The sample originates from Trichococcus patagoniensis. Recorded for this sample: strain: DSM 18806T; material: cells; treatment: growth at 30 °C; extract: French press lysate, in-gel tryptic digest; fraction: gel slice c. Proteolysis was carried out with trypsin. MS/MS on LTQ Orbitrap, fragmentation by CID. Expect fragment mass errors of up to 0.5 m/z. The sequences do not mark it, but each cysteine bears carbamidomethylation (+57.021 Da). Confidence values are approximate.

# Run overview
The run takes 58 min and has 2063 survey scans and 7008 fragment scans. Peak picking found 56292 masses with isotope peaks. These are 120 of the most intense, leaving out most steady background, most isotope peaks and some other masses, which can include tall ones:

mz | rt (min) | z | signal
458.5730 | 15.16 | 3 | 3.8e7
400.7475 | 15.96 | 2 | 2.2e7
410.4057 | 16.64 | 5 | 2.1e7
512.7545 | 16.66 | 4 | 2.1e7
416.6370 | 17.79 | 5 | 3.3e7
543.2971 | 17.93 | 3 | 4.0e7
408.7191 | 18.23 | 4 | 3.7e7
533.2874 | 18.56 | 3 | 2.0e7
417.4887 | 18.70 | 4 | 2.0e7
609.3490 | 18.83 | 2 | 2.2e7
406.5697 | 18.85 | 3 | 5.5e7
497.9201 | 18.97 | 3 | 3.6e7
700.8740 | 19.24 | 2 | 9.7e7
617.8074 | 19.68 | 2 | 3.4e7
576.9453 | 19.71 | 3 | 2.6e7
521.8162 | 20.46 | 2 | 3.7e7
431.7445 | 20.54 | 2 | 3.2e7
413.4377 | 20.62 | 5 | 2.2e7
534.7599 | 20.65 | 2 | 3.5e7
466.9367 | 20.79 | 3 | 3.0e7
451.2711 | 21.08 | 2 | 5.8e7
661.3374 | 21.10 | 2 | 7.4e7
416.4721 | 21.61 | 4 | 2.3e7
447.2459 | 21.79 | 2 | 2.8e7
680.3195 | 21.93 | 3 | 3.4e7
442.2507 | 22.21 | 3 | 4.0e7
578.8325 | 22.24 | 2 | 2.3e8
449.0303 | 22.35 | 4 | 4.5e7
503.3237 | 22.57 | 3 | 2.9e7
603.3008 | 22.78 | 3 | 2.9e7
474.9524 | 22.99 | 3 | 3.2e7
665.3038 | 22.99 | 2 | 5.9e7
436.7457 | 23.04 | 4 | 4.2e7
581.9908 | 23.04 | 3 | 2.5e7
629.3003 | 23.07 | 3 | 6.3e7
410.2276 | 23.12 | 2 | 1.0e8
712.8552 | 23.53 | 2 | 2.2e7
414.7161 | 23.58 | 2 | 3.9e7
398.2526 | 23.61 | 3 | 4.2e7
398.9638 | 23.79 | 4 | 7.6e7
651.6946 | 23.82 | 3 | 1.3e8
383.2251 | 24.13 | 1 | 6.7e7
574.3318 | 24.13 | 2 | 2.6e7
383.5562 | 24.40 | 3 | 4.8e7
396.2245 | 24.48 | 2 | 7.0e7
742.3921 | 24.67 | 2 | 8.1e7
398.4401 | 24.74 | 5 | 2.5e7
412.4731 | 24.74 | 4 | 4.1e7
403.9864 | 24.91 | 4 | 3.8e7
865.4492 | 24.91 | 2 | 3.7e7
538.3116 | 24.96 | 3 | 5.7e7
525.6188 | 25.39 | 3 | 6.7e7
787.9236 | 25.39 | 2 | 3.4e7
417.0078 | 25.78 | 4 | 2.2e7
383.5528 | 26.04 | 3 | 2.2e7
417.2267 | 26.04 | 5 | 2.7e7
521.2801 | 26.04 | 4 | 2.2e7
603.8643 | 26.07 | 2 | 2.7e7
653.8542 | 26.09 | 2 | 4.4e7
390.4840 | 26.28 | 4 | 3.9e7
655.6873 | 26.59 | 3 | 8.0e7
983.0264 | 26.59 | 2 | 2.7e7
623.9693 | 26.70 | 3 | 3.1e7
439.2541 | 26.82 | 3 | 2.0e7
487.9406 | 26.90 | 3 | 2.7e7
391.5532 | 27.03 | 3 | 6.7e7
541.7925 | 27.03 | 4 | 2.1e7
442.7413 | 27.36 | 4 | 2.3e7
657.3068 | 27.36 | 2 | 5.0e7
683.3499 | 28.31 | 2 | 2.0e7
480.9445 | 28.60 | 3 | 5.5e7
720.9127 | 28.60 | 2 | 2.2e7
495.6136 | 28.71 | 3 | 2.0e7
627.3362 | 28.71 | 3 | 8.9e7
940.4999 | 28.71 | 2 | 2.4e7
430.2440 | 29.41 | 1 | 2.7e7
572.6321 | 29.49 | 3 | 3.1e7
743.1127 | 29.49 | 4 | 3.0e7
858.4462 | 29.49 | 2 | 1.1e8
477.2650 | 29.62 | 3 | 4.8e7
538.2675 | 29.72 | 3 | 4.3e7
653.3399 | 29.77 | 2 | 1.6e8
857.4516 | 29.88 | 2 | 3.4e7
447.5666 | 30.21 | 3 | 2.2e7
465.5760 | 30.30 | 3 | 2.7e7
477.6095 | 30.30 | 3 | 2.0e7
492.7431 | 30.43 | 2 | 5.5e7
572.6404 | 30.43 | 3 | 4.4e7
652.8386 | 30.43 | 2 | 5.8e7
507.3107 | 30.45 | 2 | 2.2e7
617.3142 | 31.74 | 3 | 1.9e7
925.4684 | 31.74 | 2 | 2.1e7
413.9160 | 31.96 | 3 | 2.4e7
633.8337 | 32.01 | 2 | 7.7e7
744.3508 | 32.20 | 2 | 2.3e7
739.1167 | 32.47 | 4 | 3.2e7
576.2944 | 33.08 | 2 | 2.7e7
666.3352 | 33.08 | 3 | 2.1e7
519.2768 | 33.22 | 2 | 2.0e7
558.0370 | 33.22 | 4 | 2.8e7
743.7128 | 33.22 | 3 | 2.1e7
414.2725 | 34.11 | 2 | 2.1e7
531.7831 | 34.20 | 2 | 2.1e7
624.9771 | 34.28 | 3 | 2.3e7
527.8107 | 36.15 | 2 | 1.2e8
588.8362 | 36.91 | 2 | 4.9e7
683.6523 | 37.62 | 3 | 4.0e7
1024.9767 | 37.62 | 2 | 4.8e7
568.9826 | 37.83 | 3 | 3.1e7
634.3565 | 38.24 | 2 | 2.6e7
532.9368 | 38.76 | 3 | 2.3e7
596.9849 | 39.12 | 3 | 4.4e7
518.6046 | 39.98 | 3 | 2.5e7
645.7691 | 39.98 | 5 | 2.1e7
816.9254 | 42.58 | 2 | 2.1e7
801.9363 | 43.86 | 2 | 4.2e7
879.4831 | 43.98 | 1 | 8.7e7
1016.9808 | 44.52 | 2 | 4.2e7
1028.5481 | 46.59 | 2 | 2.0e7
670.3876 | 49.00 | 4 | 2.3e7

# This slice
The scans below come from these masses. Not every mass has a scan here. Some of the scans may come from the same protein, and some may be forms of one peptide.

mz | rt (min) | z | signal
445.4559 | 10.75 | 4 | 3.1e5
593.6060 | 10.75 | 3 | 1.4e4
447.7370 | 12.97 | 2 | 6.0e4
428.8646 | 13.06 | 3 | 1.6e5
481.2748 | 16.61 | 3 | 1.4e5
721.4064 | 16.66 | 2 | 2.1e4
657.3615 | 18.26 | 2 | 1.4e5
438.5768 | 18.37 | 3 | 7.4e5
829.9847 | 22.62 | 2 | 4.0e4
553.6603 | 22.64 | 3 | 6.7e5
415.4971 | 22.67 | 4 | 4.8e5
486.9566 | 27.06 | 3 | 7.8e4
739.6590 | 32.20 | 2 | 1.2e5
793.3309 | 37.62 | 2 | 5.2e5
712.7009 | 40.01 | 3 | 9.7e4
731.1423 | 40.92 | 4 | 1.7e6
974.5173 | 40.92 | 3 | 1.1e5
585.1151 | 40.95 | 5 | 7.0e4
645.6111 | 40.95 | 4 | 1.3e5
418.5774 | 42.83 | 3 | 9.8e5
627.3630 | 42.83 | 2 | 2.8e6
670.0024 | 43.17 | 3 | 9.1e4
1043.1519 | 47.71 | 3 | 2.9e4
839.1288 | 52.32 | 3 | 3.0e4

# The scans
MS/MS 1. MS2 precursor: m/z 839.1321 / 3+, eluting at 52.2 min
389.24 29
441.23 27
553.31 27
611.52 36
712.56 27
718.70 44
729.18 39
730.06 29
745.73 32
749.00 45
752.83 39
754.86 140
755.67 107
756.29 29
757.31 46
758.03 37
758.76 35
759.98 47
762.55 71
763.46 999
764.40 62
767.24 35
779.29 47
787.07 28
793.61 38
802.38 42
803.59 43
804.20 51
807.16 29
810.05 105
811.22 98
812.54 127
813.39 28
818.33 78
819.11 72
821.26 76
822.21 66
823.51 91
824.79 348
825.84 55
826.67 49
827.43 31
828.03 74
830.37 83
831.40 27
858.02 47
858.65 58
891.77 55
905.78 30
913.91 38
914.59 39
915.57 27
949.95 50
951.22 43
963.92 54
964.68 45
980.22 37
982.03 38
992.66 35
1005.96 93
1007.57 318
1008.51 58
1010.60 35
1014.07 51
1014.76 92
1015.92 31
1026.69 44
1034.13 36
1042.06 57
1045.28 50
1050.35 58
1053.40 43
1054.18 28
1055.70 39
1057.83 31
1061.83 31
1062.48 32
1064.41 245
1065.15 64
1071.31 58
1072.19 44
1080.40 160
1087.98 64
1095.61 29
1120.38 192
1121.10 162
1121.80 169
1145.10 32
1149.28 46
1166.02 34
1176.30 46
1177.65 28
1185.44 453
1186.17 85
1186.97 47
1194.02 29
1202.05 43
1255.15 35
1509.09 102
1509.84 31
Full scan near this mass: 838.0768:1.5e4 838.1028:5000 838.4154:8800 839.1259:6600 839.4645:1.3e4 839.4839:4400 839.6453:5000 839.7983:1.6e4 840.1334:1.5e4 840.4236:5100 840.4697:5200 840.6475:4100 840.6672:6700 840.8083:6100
Sequence: no peptide assigned

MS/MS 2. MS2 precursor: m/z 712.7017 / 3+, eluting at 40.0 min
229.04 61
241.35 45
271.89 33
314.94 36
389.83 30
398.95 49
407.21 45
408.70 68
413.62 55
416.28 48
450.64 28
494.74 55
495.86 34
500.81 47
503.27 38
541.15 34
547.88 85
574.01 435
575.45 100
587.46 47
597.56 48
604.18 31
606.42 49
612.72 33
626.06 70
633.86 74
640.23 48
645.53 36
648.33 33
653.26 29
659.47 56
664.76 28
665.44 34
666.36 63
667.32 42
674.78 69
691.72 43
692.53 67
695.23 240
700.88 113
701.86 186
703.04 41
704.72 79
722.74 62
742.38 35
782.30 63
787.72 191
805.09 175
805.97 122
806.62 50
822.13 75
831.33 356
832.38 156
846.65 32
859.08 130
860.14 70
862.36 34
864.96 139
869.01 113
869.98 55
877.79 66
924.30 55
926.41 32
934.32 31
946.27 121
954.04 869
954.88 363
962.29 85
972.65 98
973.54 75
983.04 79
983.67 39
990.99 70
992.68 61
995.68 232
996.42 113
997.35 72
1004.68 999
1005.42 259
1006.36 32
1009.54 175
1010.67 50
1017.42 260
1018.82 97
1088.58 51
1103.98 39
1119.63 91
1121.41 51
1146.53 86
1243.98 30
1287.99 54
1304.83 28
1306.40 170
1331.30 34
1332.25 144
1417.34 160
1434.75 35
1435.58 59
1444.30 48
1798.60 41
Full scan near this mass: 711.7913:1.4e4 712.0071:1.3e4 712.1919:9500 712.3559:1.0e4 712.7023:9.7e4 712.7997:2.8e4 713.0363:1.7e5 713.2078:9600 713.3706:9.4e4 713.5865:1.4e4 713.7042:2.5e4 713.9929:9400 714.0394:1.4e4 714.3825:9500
Sequence: KTGIEYIWQADEKVWNR, 99%
Source protein: Galactose mutarotase-like enzyme (C8U37_10823, A0A2T5IKV4)
Annotated peaks:
- y4+, 574.01
- b11++, 653.26
- y10++, 666.36
- y11++, 722.74
- b7+, 805.09
- y6+ or b14++, 831.33
- y13++, 869.01
- b15++, 924.30
- y7+, 946.27
- y15++, 954.04
- y16-H2O++ or y16-NH3++, 995.68
- y16++, 1004.68
- y8+, 1017.42
- b9+, 1119.63

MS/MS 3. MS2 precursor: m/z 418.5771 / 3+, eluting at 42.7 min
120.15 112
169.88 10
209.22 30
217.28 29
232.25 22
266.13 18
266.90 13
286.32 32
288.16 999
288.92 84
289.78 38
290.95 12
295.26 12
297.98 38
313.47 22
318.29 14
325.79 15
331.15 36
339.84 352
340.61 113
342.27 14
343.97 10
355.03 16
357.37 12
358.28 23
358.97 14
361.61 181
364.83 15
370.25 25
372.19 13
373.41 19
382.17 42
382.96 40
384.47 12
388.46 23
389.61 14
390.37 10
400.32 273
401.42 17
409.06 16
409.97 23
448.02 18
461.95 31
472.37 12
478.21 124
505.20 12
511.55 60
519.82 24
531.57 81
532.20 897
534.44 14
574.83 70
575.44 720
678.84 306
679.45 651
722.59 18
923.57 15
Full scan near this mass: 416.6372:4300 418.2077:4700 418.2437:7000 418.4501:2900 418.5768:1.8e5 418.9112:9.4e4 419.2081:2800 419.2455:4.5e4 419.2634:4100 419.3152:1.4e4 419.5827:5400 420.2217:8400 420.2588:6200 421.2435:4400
Sequence: HAPILFPFVGR, 99%
Source protein: Galactose mutarotase-like enzyme (C8U37_10823, A0A2T5IKV4)
Annotated peaks:
- immonium F, 120.15
- b2+, 209.22
- y2+, 232.25
- y5++, 288.16
- y3+, 331.15
- b6++, 339.84
- y6++, 361.61
- y4+, 478.21
- b10-H2O++, 531.57
- b5+, 532.20
- y5+, 575.44
- b6+, 679.45

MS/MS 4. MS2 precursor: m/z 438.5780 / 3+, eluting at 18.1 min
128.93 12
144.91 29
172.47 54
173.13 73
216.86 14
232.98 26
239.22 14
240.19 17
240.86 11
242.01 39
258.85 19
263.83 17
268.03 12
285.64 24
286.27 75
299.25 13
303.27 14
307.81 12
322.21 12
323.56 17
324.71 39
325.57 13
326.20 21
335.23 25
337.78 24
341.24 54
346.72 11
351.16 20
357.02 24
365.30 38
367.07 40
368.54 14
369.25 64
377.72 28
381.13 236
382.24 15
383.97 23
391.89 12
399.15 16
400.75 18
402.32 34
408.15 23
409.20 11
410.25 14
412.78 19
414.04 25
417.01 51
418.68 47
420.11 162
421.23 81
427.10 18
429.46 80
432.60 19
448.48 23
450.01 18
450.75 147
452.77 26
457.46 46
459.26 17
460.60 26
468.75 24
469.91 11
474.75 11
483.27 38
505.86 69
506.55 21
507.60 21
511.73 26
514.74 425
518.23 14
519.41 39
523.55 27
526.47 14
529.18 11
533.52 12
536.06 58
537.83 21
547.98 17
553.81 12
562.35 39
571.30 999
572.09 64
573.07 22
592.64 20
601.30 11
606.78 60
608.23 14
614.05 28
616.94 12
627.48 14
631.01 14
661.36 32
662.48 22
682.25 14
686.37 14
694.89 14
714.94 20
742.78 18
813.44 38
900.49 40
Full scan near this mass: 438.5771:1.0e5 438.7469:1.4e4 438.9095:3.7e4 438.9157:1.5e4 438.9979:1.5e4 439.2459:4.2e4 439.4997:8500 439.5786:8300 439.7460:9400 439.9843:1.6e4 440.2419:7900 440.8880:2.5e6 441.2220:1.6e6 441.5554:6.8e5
Sequence: TAIQSLEPGNKR, 99%
Source protein: Galactose mutarotase-like enzyme (C8U37_10823, A0A2T5IKV4)
Annotated peaks:
- b2+, 173.13
- y10+++, 381.13
- y8++, 450.75
- b5-H2O+, 483.27
- y9++, 514.74
- y5+, 571.30
- y7+, 813.44
- y8+, 900.49

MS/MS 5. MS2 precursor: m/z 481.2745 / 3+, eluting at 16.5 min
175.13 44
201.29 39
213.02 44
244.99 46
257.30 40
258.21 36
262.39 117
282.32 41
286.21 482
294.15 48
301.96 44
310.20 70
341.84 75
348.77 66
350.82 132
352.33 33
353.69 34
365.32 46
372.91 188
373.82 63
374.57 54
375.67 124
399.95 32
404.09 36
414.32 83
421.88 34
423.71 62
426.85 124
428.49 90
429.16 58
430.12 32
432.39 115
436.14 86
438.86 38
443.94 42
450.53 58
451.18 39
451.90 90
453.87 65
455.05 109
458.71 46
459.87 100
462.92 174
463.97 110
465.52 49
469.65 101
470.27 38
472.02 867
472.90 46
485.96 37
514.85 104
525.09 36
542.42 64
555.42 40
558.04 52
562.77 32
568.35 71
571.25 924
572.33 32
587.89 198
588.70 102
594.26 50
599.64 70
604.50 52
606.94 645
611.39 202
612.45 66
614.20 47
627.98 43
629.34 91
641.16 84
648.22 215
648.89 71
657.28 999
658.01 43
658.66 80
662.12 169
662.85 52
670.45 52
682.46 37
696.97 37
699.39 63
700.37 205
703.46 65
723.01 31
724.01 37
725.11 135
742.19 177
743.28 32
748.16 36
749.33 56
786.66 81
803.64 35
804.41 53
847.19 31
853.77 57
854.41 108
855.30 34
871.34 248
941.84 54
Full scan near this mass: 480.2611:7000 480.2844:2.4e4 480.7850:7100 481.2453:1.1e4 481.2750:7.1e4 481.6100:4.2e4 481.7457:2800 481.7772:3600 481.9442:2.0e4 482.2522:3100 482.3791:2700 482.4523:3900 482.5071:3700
Sequence: KTAIQSLEPGNKR, 98%
Source protein: Galactose mutarotase-like enzyme (C8U37_10823, A0A2T5IKV4)
Annotated peaks:
- y1+, 175.13
- y5++, 286.21
- y6++, 350.82
- b4+, 414.32
- b8++, 436.14
- y9++, 514.85
- y5+, 571.25
- y5+ isotope, 572.33
- y11++, 606.94
- b6+, 629.34
- y12++, 657.28
- y6+, 700.37
- b7+, 742.19
- b7+ isotope, 743.28
- b8+, 871.34

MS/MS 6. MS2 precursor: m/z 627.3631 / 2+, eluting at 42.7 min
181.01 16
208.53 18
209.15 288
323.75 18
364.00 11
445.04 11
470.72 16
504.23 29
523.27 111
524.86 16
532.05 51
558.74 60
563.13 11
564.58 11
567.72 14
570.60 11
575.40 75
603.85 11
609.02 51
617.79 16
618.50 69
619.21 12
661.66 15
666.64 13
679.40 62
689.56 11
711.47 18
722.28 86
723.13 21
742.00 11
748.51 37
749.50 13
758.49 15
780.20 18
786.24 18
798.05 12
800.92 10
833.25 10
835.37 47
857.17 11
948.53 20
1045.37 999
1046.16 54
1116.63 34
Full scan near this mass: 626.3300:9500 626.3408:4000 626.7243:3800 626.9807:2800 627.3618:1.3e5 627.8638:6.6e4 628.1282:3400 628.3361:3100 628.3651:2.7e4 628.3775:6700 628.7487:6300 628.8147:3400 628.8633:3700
Same neutral mass as scan 3, in a different charge state and at about the same time. The peaks in common include scan 3's b2+, b5+, b6+ and y5+.
Sequence: HAPILFPFVGR, 99%
Source protein: Galactose mutarotase-like enzyme (C8U37_10823, A0A2T5IKV4)
Annotated peaks:
- b2+, 209.15
- a5+, 504.23
- y9++, 523.27
- b5+, 532.05
- y10++, 558.74
- y5+, 575.40
- precursor-H2O++, 618.50
- b6+, 679.40
- y6+, 722.28
- y6+ isotope, 723.13
- a7+, 748.51
- y7+, 835.37
- y9+, 1045.37
- y10+, 1116.63

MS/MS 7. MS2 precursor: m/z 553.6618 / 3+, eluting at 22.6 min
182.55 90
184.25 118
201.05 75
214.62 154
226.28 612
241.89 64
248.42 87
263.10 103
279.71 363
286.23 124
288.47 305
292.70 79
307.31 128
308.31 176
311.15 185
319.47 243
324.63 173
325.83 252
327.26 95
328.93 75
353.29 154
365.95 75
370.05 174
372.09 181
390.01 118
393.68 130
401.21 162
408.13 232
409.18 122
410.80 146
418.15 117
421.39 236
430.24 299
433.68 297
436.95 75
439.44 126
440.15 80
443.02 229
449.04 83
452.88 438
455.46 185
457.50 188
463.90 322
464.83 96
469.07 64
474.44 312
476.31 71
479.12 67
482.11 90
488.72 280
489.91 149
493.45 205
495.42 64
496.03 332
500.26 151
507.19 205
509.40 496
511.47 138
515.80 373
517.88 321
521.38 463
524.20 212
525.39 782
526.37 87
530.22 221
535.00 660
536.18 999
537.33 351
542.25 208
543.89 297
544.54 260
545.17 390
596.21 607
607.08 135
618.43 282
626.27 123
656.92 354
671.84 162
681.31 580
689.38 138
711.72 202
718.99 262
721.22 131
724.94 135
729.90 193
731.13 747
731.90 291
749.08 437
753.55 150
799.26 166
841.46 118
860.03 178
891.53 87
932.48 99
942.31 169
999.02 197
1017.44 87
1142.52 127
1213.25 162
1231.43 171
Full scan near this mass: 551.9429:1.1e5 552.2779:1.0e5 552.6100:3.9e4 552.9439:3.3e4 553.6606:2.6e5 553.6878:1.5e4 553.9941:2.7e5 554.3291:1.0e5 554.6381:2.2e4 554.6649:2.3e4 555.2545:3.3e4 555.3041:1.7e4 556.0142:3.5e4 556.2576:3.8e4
Sequence: VTVKDKGAEITSVIAK, 95%
Source protein: Galactose mutarotase-like enzyme (C8U37_10823, A0A2T5IKV4)
Annotated peaks:
- b4++, 214.62
- y4+, 430.24
- y5-NH3+, 500.26
- b10++, 521.38
- y6+, 618.43
- y14++, 729.90
- y7+, 731.13
- b11+, 1142.52

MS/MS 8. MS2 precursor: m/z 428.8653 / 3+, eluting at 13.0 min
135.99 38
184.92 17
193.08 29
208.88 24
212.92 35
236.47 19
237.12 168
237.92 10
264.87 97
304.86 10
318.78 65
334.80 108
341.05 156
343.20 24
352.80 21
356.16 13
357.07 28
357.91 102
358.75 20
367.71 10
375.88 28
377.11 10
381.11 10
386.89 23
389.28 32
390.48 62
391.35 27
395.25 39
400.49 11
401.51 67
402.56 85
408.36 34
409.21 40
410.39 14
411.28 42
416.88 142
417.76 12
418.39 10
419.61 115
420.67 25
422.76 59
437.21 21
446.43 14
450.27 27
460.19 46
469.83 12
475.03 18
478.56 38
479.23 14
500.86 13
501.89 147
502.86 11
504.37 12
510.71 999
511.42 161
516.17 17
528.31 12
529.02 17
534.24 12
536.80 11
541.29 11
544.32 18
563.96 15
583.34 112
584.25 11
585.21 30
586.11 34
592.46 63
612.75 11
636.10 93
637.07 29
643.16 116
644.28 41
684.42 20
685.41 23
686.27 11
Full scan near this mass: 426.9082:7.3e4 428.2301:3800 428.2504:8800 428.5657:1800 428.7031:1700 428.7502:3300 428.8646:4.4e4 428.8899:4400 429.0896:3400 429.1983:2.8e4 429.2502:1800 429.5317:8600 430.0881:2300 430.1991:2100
Sequence: TYTM[Oxidation]GQHGFAR, 98%
Source protein: Galactose mutarotase-like enzyme (C8U37_10823, A0A2T5IKV4)
Annotated peaks:
- immonium Y, 135.99
- a2+, 237.12
- y9+++ or b6-H2O++, 341.05
- y7++, 386.89
- y4+, 450.27
- y8++, 460.19
- y9-H2O++, 501.89
- y9++, 510.71
- y10-H2O++, 583.34
- y10++, 592.46

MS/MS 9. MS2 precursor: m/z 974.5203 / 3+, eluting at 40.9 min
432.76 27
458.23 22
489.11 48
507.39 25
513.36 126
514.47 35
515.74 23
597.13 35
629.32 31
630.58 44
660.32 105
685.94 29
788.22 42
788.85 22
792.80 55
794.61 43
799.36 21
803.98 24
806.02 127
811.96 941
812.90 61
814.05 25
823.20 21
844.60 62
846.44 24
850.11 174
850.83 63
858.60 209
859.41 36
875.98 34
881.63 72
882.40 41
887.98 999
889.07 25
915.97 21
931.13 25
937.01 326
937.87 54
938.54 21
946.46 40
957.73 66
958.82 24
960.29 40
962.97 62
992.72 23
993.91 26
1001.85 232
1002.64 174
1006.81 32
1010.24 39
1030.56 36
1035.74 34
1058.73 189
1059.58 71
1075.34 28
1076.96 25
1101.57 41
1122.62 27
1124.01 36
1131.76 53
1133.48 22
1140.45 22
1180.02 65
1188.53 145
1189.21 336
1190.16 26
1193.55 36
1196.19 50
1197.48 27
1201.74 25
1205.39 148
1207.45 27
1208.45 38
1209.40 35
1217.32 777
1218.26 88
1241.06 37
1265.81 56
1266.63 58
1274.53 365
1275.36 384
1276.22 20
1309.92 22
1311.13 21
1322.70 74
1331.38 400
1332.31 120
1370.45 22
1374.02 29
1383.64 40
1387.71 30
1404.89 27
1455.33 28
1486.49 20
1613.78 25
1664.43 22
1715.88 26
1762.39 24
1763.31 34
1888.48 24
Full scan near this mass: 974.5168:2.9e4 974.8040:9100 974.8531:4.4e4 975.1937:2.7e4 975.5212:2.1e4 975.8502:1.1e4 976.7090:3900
Sequence: LFLDGPYLATDKTVEVEQNKFPLQR, 99%
Source protein: Galactose mutarotase-like enzyme (C8U37_10823, A0A2T5IKV4)
Annotated peaks:
- b4+, 489.11
- y4+, 513.36
- y4+ isotope, 514.47
- y5+, 660.32
- y13++, 794.61
- y21+++, 811.96
- y22+++ or y14-NH3++, 850.11
- y14++, 858.60
- y23+++, 887.98
- y15++, 915.97
- y24+++, 937.01
- b17++, 946.46
- y17++ or b18-H2O++, 1001.85
- y8+, 1030.56
- y18++ or b19-H2O++, 1058.73
- b11-H2O+ or y20++, 1188.53
- b21++, 1205.39
- y21++, 1217.32
- y22++, 1274.53
- y23++, 1331.38
- y11+, 1387.71
- y24++, 1404.89
- y14+, 1715.88

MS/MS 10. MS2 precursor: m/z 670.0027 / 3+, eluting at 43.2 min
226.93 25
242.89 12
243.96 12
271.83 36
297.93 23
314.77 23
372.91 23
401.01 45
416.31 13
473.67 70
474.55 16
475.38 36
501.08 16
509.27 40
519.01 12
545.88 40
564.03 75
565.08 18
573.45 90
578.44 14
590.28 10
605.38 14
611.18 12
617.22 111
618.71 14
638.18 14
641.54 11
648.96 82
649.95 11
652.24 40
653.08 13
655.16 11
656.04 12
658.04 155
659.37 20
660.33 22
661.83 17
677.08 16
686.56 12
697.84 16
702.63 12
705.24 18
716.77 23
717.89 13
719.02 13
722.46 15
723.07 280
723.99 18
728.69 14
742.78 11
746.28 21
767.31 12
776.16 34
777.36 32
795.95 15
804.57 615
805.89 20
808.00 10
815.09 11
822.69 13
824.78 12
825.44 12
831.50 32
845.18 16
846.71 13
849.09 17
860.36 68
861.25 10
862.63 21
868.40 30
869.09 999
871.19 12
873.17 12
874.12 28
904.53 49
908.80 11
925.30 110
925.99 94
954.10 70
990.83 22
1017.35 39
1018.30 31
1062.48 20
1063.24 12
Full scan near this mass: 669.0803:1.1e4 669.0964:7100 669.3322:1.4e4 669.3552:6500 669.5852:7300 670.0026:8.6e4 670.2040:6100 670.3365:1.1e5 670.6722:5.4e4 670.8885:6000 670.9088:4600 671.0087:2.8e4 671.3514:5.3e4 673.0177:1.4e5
Against scan 2, this peptide measures about 128.10 Da lighter. Shared peaks include scan 2's y8+, y11++, y13++ and y15++.
Sequence: TGIEYIWQADEKVWNR, 99%
Source protein: Galactose mutarotase-like enzyme (C8U37_10823, A0A2T5IKV4)
Annotated peaks:
- b4+, 401.01
- y7++, 473.67
- y8++, 509.27
- b5+, 564.03
- b5+ isotope, 565.08
- y9++, 573.45
- y14+++, 617.22
- y10-NH3++, 658.04
- y11++, 723.07
- y12++, 804.57
- y13++, 869.09
- y14++, 925.30
- y15++, 954.10
- y8+, 1017.35
- y8+ isotope, 1018.30

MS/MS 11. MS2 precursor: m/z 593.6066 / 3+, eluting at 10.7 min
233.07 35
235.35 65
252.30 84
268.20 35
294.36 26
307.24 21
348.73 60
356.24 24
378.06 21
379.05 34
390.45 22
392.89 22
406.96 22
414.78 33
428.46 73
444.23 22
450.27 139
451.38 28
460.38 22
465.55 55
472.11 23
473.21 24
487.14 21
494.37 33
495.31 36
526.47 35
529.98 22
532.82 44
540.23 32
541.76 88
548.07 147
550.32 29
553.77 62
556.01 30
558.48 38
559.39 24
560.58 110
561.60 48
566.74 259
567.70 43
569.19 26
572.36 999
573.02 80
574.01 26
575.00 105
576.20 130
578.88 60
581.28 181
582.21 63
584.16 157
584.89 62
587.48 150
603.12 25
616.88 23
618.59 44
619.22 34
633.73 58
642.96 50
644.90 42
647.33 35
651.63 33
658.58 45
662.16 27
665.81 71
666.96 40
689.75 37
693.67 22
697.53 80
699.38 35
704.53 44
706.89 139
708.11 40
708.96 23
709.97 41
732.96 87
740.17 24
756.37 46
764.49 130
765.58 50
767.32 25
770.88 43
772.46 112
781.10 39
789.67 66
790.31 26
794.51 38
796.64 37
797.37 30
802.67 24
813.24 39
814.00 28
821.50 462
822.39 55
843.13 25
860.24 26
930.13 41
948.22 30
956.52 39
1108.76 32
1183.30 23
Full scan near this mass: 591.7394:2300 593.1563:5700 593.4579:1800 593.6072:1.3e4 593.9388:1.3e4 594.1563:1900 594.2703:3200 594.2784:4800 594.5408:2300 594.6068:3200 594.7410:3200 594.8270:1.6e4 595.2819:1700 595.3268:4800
Sequence: HNDKTYTM[Oxidation]GQHGFAR, 99%
Source protein: Galactose mutarotase-like enzyme (C8U37_10823, A0A2T5IKV4)
Annotated peaks:
- b2+, 252.30
- y4+, 450.27
- y4+ isotope, 451.38
- y14+++, 548.07
- y5+, 587.48
- y6-H2O+, 697.53
- y12++, 706.89
- y13++, 764.49
- y7+, 772.46
- y14++, 821.50

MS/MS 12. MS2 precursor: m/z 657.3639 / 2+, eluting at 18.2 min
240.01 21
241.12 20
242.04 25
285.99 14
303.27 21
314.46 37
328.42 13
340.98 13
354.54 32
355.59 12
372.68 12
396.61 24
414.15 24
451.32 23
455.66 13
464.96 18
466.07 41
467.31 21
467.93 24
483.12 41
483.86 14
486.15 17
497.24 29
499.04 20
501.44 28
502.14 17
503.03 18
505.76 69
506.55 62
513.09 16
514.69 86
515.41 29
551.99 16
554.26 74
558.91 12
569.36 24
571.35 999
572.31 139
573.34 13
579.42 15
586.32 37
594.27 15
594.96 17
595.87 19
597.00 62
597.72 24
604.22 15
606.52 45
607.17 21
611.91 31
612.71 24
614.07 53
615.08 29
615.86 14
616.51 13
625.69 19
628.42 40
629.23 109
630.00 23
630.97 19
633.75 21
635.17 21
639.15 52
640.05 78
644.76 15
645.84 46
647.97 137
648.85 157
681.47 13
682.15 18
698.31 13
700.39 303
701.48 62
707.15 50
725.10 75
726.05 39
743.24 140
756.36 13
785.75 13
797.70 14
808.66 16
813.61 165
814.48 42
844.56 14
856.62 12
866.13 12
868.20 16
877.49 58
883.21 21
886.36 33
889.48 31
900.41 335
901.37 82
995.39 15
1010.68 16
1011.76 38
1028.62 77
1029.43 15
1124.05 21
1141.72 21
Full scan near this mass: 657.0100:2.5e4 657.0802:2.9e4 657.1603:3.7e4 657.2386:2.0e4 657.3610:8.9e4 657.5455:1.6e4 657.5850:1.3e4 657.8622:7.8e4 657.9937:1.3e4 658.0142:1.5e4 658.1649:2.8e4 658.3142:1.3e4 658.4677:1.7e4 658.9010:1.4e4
The same neutral mass as scan 4, at another charge and at about the same time. The peaks in common include scan 4's y5+, y7+, y8+ and y9++.
Sequence: TAIQSLEPGNKR, 99%
Source protein: Galactose mutarotase-like enzyme (C8U37_10823, A0A2T5IKV4)
Annotated peaks:
- y2+, 303.27
- b4+, 414.15
- b5-H2O+, 483.12
- b5+, 501.44
- y9++, 514.69
- y5-NH3+, 554.26
- y5+, 571.35
- y5+ isotope, 572.31
- precursor-H2O++, 647.97
- y6+, 700.39
- y6+ isotope, 701.48
- b7+, 743.24
- y7+, 813.61
- y7+ isotope, 814.48
- y8+, 900.41
- y8+ isotope, 901.37
- y9+, 1028.62
- y9+ isotope, 1029.43
- y10+, 1141.72

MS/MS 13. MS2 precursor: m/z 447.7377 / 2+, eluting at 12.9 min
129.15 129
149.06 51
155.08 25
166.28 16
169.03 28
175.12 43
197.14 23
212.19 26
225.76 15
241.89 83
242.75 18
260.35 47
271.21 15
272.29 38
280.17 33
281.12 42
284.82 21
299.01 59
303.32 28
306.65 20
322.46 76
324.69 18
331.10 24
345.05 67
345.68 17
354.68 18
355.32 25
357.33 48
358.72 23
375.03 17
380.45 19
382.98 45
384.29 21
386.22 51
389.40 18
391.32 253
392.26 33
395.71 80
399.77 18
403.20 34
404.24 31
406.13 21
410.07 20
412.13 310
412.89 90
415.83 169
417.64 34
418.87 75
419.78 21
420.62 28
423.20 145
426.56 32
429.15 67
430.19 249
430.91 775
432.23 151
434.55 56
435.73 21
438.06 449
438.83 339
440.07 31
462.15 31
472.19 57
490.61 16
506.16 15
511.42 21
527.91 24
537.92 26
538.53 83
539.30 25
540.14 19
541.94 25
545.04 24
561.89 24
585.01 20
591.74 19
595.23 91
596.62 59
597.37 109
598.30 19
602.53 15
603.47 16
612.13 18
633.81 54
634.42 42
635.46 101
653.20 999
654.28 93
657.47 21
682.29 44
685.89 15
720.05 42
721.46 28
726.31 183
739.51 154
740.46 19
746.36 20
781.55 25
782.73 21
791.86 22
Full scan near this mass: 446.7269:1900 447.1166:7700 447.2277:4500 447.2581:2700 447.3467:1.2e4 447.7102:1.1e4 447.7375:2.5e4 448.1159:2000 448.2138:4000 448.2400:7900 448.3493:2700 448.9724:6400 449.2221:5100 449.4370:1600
Sequence: LKDDTFR, 99%
Source protein: Galactose mutarotase-like enzyme (C8U37_10823, A0A2T5IKV4)
Annotated peaks:
- y1+, 175.12
- b3+, 357.33
- y6++, 391.32
- y3-NH3+, 406.13
- y3+, 423.20
- b4+, 472.19
- y5+, 653.20
- y5+ isotope, 654.28

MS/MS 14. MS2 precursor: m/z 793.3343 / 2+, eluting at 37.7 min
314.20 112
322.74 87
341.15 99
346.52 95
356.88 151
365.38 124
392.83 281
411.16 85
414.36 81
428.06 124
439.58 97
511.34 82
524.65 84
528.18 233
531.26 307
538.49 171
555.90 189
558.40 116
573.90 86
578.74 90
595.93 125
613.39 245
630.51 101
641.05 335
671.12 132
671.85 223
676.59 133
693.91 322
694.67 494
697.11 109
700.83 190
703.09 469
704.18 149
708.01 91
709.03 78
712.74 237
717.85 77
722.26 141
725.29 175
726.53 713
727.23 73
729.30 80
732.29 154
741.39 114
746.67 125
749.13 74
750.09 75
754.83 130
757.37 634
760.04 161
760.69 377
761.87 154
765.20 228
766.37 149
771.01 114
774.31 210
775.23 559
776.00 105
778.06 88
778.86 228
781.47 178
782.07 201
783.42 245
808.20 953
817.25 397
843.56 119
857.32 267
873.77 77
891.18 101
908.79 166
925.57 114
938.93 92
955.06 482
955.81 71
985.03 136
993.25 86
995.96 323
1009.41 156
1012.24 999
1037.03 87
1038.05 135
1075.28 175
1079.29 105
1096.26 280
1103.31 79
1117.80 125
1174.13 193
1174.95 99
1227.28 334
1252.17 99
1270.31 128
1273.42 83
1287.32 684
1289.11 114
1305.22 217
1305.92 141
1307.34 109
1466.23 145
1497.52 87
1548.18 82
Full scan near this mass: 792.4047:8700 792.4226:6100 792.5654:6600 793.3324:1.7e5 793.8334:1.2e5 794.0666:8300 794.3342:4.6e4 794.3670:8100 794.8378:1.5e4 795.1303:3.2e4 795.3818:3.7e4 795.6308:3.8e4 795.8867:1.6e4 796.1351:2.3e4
Sequence: ENDSQGFNYHIFD, 99%
Source protein: Protein involved in sex pheromone biosynthesis (C8U37_10696, A0A2T5IMB6)
Annotated peaks:
- b4-H2O+, 428.06
- y4+, 531.26
- b5-H2O+, 555.90
- b5+, 573.90
- y11++, 671.85
- y5+, 693.91
- b12-H2O++, 717.85
- b12++, 726.53
- y12++, 729.30
- a7+, 750.09
- b7-H2O+, 760.04
- b7+, 778.06
- y6+, 808.20
- y7+, 955.06
- y8+, 1012.24
- y10+, 1227.28
- b11-H2O+, 1287.32
- b11+, 1305.22

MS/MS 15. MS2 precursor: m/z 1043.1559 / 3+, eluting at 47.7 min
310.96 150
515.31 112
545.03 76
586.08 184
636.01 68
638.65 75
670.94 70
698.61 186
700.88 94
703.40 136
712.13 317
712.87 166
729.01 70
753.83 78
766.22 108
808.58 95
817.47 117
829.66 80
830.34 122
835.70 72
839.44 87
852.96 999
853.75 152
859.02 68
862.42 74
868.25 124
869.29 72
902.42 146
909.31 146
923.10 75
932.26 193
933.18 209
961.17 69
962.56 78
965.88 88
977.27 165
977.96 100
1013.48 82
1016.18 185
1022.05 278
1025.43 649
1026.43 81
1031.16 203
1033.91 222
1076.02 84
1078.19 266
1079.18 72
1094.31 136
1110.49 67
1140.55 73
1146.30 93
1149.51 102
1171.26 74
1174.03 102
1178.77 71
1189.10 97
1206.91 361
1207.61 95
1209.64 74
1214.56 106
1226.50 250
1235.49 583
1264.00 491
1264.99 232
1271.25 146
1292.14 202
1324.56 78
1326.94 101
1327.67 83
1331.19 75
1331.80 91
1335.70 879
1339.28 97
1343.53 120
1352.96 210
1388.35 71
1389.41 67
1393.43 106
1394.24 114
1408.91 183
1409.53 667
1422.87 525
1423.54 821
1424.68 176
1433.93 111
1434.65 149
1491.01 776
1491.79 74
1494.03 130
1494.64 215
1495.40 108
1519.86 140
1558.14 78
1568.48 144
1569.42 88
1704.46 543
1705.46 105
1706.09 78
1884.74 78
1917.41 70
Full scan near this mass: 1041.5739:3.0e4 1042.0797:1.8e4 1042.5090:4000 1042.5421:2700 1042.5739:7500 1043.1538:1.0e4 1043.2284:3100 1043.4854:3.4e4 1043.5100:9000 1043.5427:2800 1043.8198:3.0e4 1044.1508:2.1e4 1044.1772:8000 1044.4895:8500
Sequence: M[Oxidation]YFSIGGHPGFNVPLTEGETFEDYYIK, 99%
Source protein: Galactose mutarotase-like enzyme (C8U37_10823, A0A2T5IKV4)
Annotated peaks:
- b2+, 310.96
- b4+, 545.03
- y4+, 586.08
- b13-H2O++, 703.40
- b13++, 712.13
- b15-H2O++, 808.58
- b15++, 817.47
- y6+, 830.34
- y14++, 852.96
- b16-H2O++, 859.02
- b16++, 868.25
- y15++, 902.42
- b8+, 909.31
- b17++, 932.26
- b18++, 961.17
- y7+, 977.27
- b19++, 1025.43
- b20++, 1076.02
- y8+, 1078.19
- y8+ isotope, 1079.18
- y19++, 1110.49
- b21-H2O++, 1140.55
- b21++, 1149.51
- y20++, 1178.77
- y21++, 1206.91
- y9+, 1207.61
- y22-H2O++, 1226.50
- y22++, 1235.49
- y23++, 1292.14
- b12+, 1324.56
- y24++, 1335.70
- b24++, 1352.96
- y11+, 1393.43
- y11+ isotope, 1394.24
- y25++, 1409.53
- b13+, 1423.54
- b13+ isotope, 1424.68
- b25++, 1434.65
- b26++ or y26++, 1491.01
- y12+, 1494.64
- y14+, 1704.46
- y14+ isotope, 1705.46

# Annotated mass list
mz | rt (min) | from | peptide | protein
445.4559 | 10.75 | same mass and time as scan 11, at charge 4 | HNDKTYTM[Oxidation]GQHGFAR | Galactose mutarotase-like enzyme (A0A2T5IKV4)
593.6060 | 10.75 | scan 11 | HNDKTYTM[Oxidation]GQHGFAR | Galactose mutarotase-like enzyme (A0A2T5IKV4)
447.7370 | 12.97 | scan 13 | LKDDTFR | Galactose mutarotase-like enzyme (A0A2T5IKV4)
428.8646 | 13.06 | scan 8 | TYTM[Oxidation]GQHGFAR | Galactose mutarotase-like enzyme (A0A2T5IKV4)
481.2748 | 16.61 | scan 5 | KTAIQSLEPGNKR | Galactose mutarotase-like enzyme (A0A2T5IKV4)
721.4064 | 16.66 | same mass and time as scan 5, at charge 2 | KTAIQSLEPGNKR | Galactose mutarotase-like enzyme (A0A2T5IKV4)
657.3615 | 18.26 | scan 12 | TAIQSLEPGNKR | Galactose mutarotase-like enzyme (A0A2T5IKV4)
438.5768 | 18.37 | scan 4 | TAIQSLEPGNKR | Galactose mutarotase-like enzyme (A0A2T5IKV4)
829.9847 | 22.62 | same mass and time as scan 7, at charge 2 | VTVKDKGAEITSVIAK | Galactose mutarotase-like enzyme (A0A2T5IKV4)
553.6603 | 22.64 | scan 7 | VTVKDKGAEITSVIAK | Galactose mutarotase-like enzyme (A0A2T5IKV4)
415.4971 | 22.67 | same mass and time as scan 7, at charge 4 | VTVKDKGAEITSVIAK | Galactose mutarotase-like enzyme (A0A2T5IKV4)
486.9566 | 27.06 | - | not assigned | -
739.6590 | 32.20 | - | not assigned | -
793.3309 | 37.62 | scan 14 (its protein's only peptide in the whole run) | ENDSQGFNYHIFD | Protein involved in sex pheromone biosynthesis (A0A2T5IMB6) (rests on one peptide)
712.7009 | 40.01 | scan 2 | KTGIEYIWQADEKVWNR | Galactose mutarotase-like enzyme (A0A2T5IKV4)
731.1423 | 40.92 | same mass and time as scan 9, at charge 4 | LFLDGPYLATDKTVEVEQNKFPLQR | Galactose mutarotase-like enzyme (A0A2T5IKV4)
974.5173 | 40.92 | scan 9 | LFLDGPYLATDKTVEVEQNKFPLQR | Galactose mutarotase-like enzyme (A0A2T5IKV4)
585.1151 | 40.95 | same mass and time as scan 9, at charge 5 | LFLDGPYLATDKTVEVEQNKFPLQR | Galactose mutarotase-like enzyme (A0A2T5IKV4)
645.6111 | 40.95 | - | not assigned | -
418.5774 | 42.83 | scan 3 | HAPILFPFVGR | Galactose mutarotase-like enzyme (A0A2T5IKV4)
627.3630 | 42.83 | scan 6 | HAPILFPFVGR | Galactose mutarotase-like enzyme (A0A2T5IKV4)
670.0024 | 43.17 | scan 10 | TGIEYIWQADEKVWNR | Galactose mutarotase-like enzyme (A0A2T5IKV4)
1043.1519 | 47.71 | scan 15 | M[Oxidation]YFSIGGHPGFNVPLTEGETFEDYYIK | Galactose mutarotase-like enzyme (A0A2T5IKV4)
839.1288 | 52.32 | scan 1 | not assigned | -

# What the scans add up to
- Scans 2, 3, 4, 5, 6, 7, 8, 9, 10, 11, 12, 13 and 15: 11 peptides of Galactose mutarotase-like enzyme (C8U37_10823, A0A2T5IKV4). These scans cover residues 12-77, 136-162, 172-196 and 269-281 of its 290 residues.